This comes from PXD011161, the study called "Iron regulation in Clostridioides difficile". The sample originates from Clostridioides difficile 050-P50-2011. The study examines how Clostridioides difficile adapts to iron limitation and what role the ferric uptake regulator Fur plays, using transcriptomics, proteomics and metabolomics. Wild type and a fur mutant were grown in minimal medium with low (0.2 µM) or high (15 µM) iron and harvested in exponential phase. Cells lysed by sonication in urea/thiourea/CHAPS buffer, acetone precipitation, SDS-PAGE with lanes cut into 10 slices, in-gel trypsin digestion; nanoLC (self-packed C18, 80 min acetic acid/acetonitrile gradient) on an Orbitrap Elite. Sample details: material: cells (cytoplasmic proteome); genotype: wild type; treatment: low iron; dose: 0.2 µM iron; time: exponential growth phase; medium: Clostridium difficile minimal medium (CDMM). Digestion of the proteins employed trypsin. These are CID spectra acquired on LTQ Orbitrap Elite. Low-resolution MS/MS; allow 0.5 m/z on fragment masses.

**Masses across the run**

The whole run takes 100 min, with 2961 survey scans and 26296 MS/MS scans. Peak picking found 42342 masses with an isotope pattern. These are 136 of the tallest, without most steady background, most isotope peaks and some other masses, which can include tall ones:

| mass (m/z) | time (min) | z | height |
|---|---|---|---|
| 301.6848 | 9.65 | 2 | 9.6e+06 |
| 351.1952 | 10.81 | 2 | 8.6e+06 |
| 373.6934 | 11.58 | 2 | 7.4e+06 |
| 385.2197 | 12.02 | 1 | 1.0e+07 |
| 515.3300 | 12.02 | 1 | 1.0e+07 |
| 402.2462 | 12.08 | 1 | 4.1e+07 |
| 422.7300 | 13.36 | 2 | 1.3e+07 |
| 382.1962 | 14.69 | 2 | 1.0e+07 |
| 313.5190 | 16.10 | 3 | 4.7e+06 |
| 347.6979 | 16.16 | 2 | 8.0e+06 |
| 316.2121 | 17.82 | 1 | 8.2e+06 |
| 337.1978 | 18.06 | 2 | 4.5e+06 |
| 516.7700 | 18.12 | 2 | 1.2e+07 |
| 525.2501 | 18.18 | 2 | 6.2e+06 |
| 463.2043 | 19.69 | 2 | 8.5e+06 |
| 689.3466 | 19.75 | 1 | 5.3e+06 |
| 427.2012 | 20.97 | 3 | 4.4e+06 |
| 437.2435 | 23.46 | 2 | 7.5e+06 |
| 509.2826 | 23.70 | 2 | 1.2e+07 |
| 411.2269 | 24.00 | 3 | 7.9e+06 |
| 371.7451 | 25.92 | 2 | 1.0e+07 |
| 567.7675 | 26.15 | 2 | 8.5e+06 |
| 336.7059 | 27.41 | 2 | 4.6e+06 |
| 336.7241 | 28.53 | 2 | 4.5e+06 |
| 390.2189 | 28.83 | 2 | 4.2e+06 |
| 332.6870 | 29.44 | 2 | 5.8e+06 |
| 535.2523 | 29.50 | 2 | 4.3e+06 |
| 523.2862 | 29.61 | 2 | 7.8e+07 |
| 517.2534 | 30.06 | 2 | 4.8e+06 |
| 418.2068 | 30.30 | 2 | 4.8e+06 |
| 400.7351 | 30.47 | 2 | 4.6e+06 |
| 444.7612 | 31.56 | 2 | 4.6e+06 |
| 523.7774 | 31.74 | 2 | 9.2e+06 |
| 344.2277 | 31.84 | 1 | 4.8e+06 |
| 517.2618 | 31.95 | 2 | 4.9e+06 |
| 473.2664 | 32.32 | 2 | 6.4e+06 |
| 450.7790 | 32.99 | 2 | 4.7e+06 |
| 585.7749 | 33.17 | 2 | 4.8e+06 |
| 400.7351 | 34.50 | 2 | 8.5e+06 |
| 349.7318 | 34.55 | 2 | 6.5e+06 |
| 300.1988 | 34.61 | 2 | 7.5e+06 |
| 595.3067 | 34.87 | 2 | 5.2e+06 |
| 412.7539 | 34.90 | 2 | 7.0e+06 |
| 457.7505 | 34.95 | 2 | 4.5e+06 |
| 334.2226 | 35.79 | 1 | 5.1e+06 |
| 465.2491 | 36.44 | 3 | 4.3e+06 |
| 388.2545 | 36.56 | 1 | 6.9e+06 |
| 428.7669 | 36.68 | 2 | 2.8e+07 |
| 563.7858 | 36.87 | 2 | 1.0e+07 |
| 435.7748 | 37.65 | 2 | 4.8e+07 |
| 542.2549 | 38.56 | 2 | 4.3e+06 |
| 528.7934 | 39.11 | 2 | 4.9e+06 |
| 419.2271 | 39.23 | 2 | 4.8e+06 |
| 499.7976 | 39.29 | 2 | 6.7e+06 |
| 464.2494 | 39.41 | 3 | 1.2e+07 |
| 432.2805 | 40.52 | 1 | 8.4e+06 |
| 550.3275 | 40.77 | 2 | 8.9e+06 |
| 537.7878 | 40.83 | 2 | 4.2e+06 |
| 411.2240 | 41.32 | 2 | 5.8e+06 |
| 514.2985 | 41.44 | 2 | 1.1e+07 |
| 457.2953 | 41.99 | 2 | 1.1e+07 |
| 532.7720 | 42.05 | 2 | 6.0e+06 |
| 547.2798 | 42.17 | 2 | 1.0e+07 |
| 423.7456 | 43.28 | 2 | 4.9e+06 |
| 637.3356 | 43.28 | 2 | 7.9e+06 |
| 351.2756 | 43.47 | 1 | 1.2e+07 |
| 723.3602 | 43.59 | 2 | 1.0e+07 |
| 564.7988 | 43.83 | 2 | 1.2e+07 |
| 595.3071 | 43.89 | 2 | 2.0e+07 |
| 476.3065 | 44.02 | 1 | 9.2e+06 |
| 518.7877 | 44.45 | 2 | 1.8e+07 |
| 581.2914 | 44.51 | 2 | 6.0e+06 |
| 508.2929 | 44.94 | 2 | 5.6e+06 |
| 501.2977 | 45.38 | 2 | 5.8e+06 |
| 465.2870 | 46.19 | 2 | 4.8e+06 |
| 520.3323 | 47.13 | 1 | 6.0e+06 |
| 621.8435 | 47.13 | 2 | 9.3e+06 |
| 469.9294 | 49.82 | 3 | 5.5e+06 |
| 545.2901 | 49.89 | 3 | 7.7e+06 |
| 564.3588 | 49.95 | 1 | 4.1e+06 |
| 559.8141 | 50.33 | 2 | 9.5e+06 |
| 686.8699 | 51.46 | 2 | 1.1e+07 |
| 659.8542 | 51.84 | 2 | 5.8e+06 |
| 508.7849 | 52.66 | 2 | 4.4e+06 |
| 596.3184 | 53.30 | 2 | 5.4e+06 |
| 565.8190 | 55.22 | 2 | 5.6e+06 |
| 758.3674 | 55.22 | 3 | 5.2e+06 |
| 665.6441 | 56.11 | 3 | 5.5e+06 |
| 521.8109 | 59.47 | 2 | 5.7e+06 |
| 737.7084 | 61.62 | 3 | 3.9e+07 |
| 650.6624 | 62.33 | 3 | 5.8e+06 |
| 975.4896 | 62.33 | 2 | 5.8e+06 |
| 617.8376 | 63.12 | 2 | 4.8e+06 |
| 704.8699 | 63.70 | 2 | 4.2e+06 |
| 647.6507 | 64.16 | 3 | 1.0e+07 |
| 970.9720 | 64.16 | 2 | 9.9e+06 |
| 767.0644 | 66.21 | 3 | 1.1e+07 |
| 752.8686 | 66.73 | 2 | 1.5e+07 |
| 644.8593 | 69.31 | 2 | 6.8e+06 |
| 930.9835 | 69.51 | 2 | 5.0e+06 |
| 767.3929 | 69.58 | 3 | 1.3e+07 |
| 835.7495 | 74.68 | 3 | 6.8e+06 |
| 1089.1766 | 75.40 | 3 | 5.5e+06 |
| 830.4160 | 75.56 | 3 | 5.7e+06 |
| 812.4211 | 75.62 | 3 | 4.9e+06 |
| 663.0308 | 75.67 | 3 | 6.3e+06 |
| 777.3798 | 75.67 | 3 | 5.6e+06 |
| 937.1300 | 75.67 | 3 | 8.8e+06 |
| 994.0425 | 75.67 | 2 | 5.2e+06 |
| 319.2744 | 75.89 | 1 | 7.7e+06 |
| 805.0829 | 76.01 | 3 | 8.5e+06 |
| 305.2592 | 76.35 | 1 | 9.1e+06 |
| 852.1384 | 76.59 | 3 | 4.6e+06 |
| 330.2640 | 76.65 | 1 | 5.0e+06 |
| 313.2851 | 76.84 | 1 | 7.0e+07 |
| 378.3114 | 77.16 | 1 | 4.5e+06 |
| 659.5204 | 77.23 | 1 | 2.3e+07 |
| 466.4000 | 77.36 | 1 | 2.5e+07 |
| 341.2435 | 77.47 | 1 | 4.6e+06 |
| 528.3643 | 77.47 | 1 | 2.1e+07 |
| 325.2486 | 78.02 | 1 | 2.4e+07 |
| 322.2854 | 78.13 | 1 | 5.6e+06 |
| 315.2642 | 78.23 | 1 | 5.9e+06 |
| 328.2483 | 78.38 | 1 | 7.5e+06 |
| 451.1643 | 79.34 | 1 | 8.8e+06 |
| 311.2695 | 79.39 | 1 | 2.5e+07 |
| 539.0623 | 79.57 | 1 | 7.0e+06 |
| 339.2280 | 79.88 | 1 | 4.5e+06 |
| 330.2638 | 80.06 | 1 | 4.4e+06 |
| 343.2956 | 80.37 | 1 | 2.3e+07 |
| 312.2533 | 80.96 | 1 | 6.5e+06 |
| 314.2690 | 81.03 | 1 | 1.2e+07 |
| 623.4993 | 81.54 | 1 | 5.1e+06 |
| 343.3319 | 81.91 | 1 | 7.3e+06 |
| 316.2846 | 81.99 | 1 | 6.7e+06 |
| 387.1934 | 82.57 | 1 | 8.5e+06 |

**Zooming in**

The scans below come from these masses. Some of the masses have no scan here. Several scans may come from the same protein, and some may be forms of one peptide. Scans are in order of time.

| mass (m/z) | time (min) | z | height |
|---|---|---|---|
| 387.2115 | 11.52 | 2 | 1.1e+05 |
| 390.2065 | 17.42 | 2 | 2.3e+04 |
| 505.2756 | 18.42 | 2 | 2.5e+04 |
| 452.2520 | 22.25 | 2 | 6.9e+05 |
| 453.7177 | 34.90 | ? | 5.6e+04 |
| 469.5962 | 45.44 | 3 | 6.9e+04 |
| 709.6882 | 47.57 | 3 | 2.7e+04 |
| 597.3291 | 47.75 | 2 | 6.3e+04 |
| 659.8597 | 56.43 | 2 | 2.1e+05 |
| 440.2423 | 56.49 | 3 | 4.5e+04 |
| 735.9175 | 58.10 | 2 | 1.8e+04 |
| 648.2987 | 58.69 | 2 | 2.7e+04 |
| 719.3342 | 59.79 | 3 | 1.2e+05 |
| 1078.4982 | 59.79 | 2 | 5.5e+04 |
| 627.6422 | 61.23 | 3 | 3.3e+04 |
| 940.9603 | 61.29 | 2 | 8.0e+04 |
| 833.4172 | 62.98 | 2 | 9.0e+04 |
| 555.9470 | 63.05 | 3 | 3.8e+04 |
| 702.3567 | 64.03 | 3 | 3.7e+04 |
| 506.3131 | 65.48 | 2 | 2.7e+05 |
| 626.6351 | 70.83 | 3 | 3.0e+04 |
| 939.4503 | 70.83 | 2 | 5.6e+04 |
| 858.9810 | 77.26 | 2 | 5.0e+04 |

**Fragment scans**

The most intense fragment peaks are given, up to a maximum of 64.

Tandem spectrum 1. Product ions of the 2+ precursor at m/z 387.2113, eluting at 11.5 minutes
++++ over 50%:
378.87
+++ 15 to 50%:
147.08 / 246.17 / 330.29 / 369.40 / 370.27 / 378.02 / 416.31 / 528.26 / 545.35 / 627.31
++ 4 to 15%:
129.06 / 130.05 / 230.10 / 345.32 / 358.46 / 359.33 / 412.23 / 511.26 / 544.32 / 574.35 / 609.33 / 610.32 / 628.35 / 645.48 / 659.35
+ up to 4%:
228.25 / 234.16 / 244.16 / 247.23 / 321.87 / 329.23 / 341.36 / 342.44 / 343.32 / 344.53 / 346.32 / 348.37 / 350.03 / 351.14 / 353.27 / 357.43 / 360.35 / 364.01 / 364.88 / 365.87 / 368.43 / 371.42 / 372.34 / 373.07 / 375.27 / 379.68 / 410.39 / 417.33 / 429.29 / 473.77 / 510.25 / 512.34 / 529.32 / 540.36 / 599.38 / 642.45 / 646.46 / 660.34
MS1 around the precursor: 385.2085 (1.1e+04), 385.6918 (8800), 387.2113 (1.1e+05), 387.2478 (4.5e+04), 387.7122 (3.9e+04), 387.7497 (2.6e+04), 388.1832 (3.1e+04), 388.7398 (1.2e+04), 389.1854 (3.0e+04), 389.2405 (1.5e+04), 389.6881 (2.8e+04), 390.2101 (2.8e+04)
Fragment ions:
y1-H2O: 129.06
y1: 147.08
b3: 230.10
y2: 246.17
y6²⁺: 330.29
y3: 345.32
precursor-H2O²⁺: 378.02
b5-NH3: 412.23
y4: 416.31
y4+i: 417.33
b6-H2O: 510.25
b6-NH3: 511.26
b6-NH3+i: 512.34
b6: 528.26
b6+i: 529.32
y5: 544.32
b7-H2O: 609.33
b7-NH3: 610.32
b7: 627.31
b7+i: 628.35
y6: 659.35
y6+i: 660.34
Rank 1: GGDQAVVK - confident, 99%

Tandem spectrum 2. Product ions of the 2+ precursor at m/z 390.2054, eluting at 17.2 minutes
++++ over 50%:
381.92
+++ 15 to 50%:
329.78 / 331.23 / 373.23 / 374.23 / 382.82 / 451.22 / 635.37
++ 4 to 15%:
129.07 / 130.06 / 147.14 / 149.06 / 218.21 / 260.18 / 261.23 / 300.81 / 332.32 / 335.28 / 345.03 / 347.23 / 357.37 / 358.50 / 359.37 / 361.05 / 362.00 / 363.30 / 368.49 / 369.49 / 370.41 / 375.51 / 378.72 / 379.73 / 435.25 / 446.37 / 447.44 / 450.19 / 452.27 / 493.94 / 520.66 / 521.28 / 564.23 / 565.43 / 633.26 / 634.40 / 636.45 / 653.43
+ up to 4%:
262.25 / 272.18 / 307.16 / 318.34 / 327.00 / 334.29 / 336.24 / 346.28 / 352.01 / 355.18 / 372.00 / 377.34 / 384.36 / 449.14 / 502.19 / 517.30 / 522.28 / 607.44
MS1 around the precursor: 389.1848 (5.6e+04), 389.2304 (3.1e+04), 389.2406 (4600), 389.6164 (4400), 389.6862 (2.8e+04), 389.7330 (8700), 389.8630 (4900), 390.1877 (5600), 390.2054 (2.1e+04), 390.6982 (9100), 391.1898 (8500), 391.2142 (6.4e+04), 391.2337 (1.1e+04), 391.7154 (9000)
Fragment ions:
y1-NH3: 130.06
y1: 147.14
b2-NH3: 261.23
a3: 307.16
y3: 331.23
b3: 335.28
b4: 449.14
b6: 633.26
Rank 1: NYGNAIK - possible, 50%

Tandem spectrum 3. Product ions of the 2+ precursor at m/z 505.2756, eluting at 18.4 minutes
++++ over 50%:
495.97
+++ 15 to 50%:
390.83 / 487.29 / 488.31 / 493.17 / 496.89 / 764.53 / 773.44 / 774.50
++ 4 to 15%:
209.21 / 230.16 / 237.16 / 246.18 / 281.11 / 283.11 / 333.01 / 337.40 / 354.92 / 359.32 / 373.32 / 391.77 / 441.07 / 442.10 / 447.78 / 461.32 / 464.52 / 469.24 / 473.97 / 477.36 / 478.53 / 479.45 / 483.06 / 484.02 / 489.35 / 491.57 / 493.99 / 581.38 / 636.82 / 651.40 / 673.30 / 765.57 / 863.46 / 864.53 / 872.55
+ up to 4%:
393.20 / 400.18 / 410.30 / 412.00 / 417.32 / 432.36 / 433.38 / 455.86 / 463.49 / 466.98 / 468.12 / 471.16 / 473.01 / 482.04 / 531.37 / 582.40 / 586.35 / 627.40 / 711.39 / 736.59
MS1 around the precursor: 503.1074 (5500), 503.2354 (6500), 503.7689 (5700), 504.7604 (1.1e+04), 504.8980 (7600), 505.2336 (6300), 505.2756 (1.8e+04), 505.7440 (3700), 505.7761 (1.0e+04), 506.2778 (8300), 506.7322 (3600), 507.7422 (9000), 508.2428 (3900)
Fragment ions:
a2: 209.21
b2: 237.16
y2: 246.18
y3: 359.32
b4-H2O: 461.32
precursor-H2O²⁺: 495.97
y5: 531.37
b6: 651.40
b7: 764.53
b7+i: 765.57
y7: 773.44
y7+i: 774.50
b8: 863.46
b8+i: 864.53
y8: 872.55
Rank 1: HVNQGDLVK - confident, 99%

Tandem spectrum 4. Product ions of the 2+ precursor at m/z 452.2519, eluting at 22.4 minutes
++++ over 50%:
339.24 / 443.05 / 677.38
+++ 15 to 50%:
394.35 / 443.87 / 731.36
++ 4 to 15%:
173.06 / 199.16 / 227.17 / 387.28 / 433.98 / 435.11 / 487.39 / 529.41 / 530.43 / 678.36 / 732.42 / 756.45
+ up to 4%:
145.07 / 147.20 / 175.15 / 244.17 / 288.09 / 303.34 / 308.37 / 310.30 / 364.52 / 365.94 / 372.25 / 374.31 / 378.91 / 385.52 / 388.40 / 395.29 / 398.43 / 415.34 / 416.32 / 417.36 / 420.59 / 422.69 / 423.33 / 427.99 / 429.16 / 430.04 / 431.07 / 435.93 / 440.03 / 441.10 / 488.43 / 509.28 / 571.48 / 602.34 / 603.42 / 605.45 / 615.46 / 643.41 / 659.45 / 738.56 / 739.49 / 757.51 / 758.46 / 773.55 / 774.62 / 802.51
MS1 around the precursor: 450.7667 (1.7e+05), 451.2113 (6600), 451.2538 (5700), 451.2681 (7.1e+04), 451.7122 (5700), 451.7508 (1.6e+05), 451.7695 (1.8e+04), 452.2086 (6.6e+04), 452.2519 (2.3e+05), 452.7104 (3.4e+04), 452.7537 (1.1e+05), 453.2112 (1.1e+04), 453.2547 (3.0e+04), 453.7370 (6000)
Fragment ions:
a2: 199.16
b2: 227.17
y5²⁺: 339.24
y3: 417.36
precursor-H2O²⁺: 443.05
b4: 487.39
y5-H2O: 659.45
y5: 677.38
y5+i: 678.36
y6-H2O: 756.45
Rank 1: EPFLELR - likely, 80%

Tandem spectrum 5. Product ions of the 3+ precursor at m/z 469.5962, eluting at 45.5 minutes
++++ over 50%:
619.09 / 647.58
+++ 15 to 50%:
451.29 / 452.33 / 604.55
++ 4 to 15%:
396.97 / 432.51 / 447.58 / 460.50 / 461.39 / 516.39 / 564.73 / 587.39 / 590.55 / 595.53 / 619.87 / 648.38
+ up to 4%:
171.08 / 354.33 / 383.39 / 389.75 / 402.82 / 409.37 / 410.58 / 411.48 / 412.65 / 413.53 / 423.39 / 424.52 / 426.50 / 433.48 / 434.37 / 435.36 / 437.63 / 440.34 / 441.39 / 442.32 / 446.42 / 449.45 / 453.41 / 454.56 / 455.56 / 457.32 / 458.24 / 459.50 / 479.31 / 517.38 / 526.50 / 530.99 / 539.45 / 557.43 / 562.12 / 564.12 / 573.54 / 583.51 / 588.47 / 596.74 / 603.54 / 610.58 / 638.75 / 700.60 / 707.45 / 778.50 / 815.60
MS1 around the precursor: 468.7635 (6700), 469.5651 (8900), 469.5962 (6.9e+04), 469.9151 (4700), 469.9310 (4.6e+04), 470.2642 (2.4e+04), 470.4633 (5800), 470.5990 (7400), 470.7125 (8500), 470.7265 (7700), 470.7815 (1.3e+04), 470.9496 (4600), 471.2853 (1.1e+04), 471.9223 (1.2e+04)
Fragment ions:
b2: 171.08
b8²⁺: 354.33
y4-H2O: 441.39
b10²⁺: 446.42
a6: 451.29
y4: 459.50
b6: 479.31
y5: 516.39
y5+i: 517.38
y6: 587.39
y6+i: 588.47
y12²⁺: 590.55
y13²⁺: 619.09
y14²⁺: 647.58
b8: 707.45
Rank 1: LGGGGHIDIAGAQLK - confident, 99%

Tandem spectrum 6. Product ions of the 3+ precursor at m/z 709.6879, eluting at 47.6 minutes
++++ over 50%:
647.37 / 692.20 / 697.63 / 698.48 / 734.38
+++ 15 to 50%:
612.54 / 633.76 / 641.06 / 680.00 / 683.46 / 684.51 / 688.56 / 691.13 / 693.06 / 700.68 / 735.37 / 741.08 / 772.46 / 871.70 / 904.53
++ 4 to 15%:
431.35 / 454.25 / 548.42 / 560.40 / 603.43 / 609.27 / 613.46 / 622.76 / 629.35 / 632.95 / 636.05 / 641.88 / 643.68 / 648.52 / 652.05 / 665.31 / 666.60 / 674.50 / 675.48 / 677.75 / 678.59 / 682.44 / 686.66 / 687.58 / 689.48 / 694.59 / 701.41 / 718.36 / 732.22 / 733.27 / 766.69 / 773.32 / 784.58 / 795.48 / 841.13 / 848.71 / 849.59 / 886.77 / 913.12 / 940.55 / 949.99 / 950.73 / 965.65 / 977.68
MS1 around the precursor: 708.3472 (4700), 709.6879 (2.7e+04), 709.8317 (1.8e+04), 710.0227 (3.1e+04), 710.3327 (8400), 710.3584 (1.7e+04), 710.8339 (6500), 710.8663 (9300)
Fragment ions:
y3: 431.35
b8²⁺: 454.25
b5: 548.42
y4: 560.40
b11²⁺: 612.54
b12²⁺: 641.06
y5: 647.37
y5+i: 648.52
y12-H2O²⁺: 675.48
b13²⁺: 697.63
y6: 734.38
y6+i: 735.37
y13²⁺ or b14²⁺: 741.08
b15²⁺: 784.58
y8: 904.53
b17²⁺: 913.12
Rank 1: LHSPIVLM(ox)DNSGLSSEQQR - confident, 99%

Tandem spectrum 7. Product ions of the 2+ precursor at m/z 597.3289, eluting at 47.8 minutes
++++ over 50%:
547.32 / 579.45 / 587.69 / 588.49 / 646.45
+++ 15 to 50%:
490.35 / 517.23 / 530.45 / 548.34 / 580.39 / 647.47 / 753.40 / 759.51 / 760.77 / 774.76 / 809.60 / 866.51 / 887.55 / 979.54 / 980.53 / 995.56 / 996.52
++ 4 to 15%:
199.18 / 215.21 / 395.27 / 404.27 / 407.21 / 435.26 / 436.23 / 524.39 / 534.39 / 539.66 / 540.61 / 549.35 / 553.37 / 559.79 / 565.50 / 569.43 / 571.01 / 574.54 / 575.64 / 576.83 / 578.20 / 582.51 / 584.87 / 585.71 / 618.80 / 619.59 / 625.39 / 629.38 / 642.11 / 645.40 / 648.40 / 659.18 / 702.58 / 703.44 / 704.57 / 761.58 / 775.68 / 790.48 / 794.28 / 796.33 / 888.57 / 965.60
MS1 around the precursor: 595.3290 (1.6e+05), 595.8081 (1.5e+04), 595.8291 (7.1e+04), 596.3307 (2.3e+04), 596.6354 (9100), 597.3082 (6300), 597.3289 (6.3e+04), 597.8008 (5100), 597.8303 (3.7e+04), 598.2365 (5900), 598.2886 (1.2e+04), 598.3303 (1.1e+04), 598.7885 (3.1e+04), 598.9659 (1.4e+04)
Fragment ions:
b2: 215.21
a4: 407.21
b4: 435.26
y4: 490.35
y5: 547.32
precursor-H2O²⁺: 588.49
y6-NH3 or b6-H2O: 629.38
y6: 646.45
b7: 704.57
y7: 759.51
y9: 979.54
y9+i: 980.53
Rank 1: ITGYLVGTVDR - confident, 99%

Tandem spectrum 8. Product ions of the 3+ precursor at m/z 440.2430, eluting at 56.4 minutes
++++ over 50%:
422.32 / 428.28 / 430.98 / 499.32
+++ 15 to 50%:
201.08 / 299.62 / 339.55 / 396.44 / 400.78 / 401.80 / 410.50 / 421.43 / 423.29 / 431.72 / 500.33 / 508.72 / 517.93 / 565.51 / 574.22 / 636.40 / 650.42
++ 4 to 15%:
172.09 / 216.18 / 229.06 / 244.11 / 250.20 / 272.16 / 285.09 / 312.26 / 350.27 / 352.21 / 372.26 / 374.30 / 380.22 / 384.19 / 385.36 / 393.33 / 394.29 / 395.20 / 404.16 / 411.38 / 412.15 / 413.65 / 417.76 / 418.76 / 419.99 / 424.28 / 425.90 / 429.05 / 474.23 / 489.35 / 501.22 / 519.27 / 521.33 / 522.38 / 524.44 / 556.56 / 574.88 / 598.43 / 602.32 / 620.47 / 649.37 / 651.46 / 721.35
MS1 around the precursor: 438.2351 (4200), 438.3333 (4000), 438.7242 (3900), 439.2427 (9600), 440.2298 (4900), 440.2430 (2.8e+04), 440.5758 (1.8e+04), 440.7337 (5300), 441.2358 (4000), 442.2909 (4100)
Fragment ions:
b2: 172.09
y2: 272.16
b3: 285.09
y6²⁺: 350.27
b4: 372.26
y3: 385.36
y7²⁺: 400.78
b8-H2O²⁺: 401.80
y8²⁺: 474.23
y4: 499.32
y4+i: 500.33
y9²⁺: 517.93
b5: 519.27
b10²⁺: 524.44
y5: 598.43
b6-H2O: 602.32
b6: 620.47
b7: 721.35
Rank 1: GNISFTTVNLPR - confident, 99%

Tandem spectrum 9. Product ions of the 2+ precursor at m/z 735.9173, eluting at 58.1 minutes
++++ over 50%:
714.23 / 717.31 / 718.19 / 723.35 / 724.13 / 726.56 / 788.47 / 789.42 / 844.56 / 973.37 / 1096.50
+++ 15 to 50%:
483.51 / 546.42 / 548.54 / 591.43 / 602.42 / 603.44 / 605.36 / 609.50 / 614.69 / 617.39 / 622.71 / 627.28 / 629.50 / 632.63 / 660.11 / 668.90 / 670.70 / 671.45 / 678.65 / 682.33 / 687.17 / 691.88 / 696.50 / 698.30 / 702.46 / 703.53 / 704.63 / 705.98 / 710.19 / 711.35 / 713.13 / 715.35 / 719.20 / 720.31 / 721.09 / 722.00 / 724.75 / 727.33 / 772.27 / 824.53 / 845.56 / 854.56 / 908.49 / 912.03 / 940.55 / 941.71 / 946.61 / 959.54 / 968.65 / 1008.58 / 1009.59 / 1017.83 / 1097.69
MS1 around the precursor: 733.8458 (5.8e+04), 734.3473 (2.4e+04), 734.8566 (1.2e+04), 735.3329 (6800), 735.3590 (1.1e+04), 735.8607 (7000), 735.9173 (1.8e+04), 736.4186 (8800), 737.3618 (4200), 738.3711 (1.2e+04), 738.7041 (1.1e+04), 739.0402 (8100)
Fragment ions:
b6-H2O: 609.50
y6: 617.39
b6: 627.28
y8: 844.56
y8+i: 845.56
b8: 854.56
b9: 941.71
y9: 973.37
Rank 1: ILSALELNSNGALR - probable, 90%

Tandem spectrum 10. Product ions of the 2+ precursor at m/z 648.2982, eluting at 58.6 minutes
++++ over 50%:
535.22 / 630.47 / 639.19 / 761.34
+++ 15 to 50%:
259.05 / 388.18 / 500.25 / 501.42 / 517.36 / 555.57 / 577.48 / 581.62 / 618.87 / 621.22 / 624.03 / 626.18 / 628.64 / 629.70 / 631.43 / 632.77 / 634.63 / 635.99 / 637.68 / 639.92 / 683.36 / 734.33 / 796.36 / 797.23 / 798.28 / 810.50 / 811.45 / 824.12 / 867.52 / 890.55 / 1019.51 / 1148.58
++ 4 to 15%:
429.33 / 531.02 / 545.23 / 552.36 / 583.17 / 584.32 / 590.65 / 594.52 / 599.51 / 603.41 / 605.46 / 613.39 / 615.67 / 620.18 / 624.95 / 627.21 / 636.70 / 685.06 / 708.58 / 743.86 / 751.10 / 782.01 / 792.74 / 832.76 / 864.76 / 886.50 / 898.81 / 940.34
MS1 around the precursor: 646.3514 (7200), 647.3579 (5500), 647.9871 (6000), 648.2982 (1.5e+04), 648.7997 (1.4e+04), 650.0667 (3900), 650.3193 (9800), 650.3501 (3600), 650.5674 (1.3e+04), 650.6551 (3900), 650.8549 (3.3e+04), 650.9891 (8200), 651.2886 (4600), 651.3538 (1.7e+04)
Fragment ions:
y3-H2O: 388.18
y4: 535.22
precursor-H2O²⁺: 639.19
b6: 761.34
y6: 811.45
b7: 890.55
y7: 940.34
b8: 1019.51
b9: 1148.58
Rank 1: IIEEYLEEEE - confident, 99%

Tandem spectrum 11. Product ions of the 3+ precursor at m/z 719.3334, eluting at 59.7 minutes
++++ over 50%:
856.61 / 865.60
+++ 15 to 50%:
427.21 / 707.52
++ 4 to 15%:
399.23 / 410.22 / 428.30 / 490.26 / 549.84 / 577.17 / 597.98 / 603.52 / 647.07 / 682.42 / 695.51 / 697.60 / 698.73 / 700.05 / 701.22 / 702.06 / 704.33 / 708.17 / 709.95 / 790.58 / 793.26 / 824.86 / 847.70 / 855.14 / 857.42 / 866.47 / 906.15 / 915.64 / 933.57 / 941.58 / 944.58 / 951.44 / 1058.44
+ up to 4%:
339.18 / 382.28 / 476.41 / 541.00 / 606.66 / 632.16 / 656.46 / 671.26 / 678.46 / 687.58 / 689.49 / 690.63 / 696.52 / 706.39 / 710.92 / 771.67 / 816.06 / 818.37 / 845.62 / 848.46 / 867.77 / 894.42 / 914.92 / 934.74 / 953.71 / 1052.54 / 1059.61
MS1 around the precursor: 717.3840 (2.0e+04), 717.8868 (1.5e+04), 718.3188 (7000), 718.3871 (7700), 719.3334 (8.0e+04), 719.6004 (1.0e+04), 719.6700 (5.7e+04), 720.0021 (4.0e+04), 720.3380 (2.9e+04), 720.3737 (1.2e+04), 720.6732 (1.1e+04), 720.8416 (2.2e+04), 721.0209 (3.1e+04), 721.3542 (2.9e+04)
Fragment ions:
b5-NH3: 410.22
b5: 427.21
b5+i: 428.30
y4: 490.26
y10²⁺: 549.84
y5: 577.17
y12²⁺: 656.46
b7: 671.26
b16²⁺: 790.58
y7: 793.26
y16-H2O²⁺: 856.61
y16²⁺: 865.60
y8: 894.42
y17-H2O²⁺: 906.15
y17²⁺: 914.92
b10: 944.58
y9: 951.44
b11: 1058.44
b11+i: 1059.61
Rank 1: AGAQVPFSSVNFGTDTSEEGR - confident, 99%

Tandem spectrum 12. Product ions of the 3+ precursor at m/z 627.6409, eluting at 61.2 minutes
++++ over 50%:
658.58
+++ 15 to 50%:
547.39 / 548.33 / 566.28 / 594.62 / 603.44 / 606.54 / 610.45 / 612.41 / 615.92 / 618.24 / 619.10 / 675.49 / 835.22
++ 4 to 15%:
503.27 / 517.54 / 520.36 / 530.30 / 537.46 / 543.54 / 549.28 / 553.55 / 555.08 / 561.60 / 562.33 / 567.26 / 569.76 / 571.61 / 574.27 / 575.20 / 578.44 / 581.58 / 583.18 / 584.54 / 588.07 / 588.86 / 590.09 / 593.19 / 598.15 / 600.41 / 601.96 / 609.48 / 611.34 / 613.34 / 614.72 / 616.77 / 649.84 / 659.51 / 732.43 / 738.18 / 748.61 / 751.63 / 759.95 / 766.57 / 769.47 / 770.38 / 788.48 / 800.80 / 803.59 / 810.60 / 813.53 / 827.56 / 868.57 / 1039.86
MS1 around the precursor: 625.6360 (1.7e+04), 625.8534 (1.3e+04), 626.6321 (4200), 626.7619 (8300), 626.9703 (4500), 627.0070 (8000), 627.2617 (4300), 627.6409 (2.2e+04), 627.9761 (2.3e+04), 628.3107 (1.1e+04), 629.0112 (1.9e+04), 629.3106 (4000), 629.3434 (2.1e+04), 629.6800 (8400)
Fragment ions:
y5-NH3: 530.30
y5: 547.39
b5-H2O: 548.33
b5 or y10²⁺: 566.28
y12²⁺: 658.58
y6: 675.49
b7-H2O: 732.43
y14²⁺: 751.63
y7: 788.48
Rank 1: YSESVPSVEDIQDSVVK - probable, 90%

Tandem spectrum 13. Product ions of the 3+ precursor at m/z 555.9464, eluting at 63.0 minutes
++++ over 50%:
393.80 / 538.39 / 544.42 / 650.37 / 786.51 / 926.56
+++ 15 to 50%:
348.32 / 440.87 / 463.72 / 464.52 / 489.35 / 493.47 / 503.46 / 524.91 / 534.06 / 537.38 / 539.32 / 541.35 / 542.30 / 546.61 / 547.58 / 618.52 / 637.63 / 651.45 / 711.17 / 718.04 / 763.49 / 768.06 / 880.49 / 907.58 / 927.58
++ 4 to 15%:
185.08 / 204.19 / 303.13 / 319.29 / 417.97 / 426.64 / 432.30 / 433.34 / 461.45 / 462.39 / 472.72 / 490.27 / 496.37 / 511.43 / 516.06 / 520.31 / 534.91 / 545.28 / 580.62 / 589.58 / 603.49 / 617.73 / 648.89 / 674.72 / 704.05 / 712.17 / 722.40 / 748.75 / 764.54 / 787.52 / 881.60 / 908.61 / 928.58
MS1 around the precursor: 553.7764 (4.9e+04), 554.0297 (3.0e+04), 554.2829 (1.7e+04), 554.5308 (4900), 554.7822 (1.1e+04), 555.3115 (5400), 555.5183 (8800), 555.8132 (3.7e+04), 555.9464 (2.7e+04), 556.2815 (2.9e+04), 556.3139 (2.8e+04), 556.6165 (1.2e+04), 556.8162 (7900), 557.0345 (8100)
Fragment ions:
y3: 319.29
y8²⁺: 393.80
y4: 432.30
b8²⁺: 440.87
y10²⁺: 472.72
y5: 489.35
y5+i: 490.27
b10²⁺: 524.91
y11²⁺: 546.61
b11²⁺: 589.58
y6: 618.52
b13²⁺: 674.72
b14²⁺: 718.04
b6: 722.40
y8: 786.51
y8+i: 787.52
b8: 880.49
b8+i: 881.60
Rank 1: LNFSLM(ox)GTPAEGLSGR - confident, 99%

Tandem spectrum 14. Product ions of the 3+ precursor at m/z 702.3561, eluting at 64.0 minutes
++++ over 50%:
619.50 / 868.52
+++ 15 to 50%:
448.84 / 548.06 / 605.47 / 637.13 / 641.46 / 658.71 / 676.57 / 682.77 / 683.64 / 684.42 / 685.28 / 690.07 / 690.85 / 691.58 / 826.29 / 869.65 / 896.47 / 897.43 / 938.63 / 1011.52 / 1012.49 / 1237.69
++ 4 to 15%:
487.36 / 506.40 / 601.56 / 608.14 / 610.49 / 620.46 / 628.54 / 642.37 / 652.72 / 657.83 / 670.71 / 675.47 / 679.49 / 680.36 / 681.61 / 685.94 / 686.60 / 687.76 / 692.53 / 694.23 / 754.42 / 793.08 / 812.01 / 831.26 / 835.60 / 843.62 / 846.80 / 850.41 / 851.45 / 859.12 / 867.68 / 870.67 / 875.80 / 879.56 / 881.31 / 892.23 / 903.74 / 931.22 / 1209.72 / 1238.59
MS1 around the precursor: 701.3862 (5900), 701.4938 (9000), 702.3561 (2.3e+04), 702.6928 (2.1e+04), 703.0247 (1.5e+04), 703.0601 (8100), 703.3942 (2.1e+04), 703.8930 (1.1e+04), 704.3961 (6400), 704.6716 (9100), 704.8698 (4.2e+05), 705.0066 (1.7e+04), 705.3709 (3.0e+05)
Fragment ions:
y7²⁺: 448.84
y8²⁺: 506.40
b10²⁺: 548.06
b11²⁺: 605.47
y10²⁺: 619.50
b6: 641.46
b6+i: 642.37
y11²⁺: 676.57
b7: 754.42
b8-NH3: 851.45
b8: 868.52
b8+i: 869.65
y7: 896.47
y7+i: 897.43
y8: 1011.52
y8+i: 1012.49
b11: 1209.72
y10: 1237.69
y10+i: 1238.59
Rank 1: VKEGINLNPEDPNYDLFK - probable, 90%

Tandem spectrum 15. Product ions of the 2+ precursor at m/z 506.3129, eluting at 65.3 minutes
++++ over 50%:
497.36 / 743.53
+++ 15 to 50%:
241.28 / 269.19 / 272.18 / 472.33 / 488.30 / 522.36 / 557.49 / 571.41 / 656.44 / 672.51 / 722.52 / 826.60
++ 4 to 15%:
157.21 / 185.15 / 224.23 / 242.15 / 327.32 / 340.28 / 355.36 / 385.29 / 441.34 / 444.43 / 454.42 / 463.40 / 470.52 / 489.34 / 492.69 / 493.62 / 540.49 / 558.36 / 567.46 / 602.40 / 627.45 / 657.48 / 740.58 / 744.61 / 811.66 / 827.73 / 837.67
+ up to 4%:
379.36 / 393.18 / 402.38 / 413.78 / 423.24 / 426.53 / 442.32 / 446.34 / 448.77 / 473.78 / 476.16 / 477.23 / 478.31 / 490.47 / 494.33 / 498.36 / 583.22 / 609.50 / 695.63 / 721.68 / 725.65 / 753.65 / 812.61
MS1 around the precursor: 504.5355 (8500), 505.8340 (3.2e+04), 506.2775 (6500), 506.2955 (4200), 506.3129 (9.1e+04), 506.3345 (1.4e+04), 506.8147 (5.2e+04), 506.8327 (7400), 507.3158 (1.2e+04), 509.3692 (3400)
Fragment ions:
b2: 185.15
b3: 272.18
y3 or b4: 385.29
precursor-H2O²⁺: 497.36
y5 or b6: 627.45
y6-H2O: 722.52
y6: 740.58
b8: 837.67
Rank 1: IASILEPLR - probable, 95%

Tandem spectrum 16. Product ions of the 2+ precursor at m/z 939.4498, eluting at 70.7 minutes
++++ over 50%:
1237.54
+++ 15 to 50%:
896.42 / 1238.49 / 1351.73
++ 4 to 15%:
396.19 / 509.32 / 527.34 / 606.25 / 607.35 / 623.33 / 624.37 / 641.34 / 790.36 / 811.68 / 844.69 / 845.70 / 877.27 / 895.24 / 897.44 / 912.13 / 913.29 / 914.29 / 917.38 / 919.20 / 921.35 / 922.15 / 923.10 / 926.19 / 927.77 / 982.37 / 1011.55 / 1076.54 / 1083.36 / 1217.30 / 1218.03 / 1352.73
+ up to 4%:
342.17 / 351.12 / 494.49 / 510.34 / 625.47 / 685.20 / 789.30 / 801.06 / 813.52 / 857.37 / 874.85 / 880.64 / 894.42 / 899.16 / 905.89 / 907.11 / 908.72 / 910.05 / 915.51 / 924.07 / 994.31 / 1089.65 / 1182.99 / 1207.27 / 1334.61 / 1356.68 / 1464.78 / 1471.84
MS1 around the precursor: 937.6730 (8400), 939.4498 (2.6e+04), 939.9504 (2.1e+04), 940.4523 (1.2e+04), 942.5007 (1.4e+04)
Compared with scan 14, the neutral mass is about 227.16 Da lighter. Shared peaks include scan 14's y7, y8 and y10. Shifted by that mass: scan 14's b7 to 527.34 (b5 here), b8 to 641.34 (b6 here), b11 to 982.37 (b9 here).
Fragment ions:
b4-H2O: 396.19
b5-H2O: 509.32
b5: 527.34
b6-H2O: 623.33
b6-NH3: 624.37
b6-NH3+i: 625.47
b6: 641.34
y5: 685.20
y7: 896.42
y7+i: 897.44
b9: 982.37
y8: 1011.55
y10: 1237.54
y10+i: 1238.49
y11-NH3: 1334.61
y11: 1351.73
y11+i: 1352.73
b12: 1356.68
y12: 1464.78
b13: 1471.84
Rank 1: EGINLNPEDPNYDLFK - confident, 99%

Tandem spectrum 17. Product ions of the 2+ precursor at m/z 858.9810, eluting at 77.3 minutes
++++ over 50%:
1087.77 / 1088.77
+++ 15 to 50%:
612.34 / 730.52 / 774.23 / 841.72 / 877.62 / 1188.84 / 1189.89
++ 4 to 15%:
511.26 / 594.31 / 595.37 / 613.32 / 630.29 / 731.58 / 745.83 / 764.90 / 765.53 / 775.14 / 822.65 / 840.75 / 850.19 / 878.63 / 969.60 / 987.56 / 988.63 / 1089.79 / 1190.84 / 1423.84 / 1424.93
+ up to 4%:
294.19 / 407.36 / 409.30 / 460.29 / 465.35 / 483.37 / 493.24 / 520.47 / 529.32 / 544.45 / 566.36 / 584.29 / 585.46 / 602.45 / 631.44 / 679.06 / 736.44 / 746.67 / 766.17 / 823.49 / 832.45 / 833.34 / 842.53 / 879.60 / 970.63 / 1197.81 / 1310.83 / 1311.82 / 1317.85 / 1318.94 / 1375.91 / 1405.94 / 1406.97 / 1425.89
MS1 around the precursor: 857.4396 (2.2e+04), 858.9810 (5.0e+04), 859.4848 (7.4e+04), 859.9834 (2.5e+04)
Fragment ions:
y2: 294.19
y3: 407.36
b6-H2O: 511.26
y4: 520.47
b6: 529.32
y9²⁺: 544.45
a7: 602.45
b7-H2O: 612.34
b7: 630.29
b7+i: 631.44
y6: 730.52
y6+i: 731.58
y14²⁺: 774.23
precursor-H2O²⁺: 850.19
y7: 877.62
y7+i: 878.63
b10-H2O: 969.60
b10: 987.56
b10+i: 988.63
y9: 1087.77
y9+i: 1088.77
y10: 1188.84
y10+i: 1189.89
b12: 1197.81
b13: 1310.83
b13+i: 1311.82
y11: 1317.85
b14-H2O: 1405.94
b14-H2O+i: 1406.97
b14: 1423.84
b14+i: 1424.93
Rank 1: GLGN(deam)GETPIFPILIFK - probable, 90%

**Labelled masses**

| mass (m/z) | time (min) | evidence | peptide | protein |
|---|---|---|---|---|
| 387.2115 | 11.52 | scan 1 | GGDQAVVK | Cyclic-di-AMP phosphodiesterase (A0AAX3GZX6) |
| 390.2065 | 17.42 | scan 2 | NYGNAIK (only a guess) | DUF4116 domain-containing protein (A0AAN5VQN7), if the peptide is right |
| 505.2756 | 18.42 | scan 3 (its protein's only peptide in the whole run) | HVNQGDLVK | PTS system transporter subunit IIABC (A0AB74R5X6) (rests on one peptide) |
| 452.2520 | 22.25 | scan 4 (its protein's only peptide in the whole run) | EPFLELR (uncertain) | LinCd, if the peptide is right (rests on one peptide) |
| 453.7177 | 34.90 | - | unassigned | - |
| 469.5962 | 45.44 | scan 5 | LGGGGHIDIAGAQLK | Cyclic-di-AMP phosphodiesterase (A0AAX3GZX6) |
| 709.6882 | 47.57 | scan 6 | LHSPIVLM(ox)DNSGLSSEQQR | cwp22 |
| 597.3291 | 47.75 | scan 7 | ITGYLVGTVDR | Anaerobic ribonucleoside triphosphate reductase (A0A9P3YT01) |
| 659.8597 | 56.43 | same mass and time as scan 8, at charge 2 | GNISFTTVNLPR | Anaerobic ribonucleoside triphosphate reductase (A0A9P3YT01) |
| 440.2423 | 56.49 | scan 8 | GNISFTTVNLPR | Anaerobic ribonucleoside triphosphate reductase (A0A9P3YT01) |
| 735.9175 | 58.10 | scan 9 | ILSALELNSNGALR | Cyclic-di-AMP phosphodiesterase (A0AAX3GZX6) |
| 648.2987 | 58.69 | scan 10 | IIEEYLEEEE | Cyclic-di-AMP phosphodiesterase (A0AAX3GZX6) |
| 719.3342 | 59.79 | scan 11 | AGAQVPFSSVNFGTDTSEEGR | Anaerobic ribonucleoside triphosphate reductase (A0A9P3YT01) |
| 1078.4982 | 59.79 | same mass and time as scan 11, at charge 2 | AGAQVPFSSVNFGTDTSEEGR | Anaerobic ribonucleoside triphosphate reductase (A0A9P3YT01) |
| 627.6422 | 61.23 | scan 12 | YSESVPSVEDIQDSVVK | Anaerobic ribonucleoside triphosphate reductase (A0A9P3YT01) |
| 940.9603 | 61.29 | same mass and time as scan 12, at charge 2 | YSESVPSVEDIQDSVVK | Anaerobic ribonucleoside triphosphate reductase (A0A9P3YT01) |
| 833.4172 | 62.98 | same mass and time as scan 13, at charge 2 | LNFSLM(ox)GTPAEGLSGR | Anaerobic ribonucleoside triphosphate reductase (A0A9P3YT01) |
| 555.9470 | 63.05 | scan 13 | LNFSLM(ox)GTPAEGLSGR | Anaerobic ribonucleoside triphosphate reductase (A0A9P3YT01) |
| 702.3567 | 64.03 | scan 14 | VKEGINLNPEDPNYDLFK | Anaerobic ribonucleoside triphosphate reductase (A0A9P3YT01) |
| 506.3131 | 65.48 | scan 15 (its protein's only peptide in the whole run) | IASILEPLR | Uncharacterized protein (A0A9P4DBK2) (rests on one peptide) |
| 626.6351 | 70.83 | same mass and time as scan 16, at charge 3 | EGINLNPEDPNYDLFK | Anaerobic ribonucleoside triphosphate reductase (A0A9P3YT01) |
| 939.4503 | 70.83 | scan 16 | EGINLNPEDPNYDLFK | Anaerobic ribonucleoside triphosphate reductase (A0A9P3YT01) |
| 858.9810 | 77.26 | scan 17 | GLGN(deam)GETPIFPILIFK | Anaerobic ribonucleoside triphosphate reductase (A0A9P3YT01) |

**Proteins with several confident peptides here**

- Scans 1, 5, 9 and 10: 4 peptides of Cyclic-di-AMP phosphodiesterase (SAMEA1710456_01859, A0AAX3GZX6). These scans cover residues 220-233, 305-312, 627-641 and 655-664 of its 664 residues.
- Scans 7, 8, 11, 12, 13, 14, 16 and 17: 8 peptides of Anaerobic ribonucleoside triphosphate reductase (KRQ00_004024, A0A9P3YT01). These scans cover residues 59-75, 352-372, 385-418, 476-487, 614-629 and 757-767 of its 783 residues.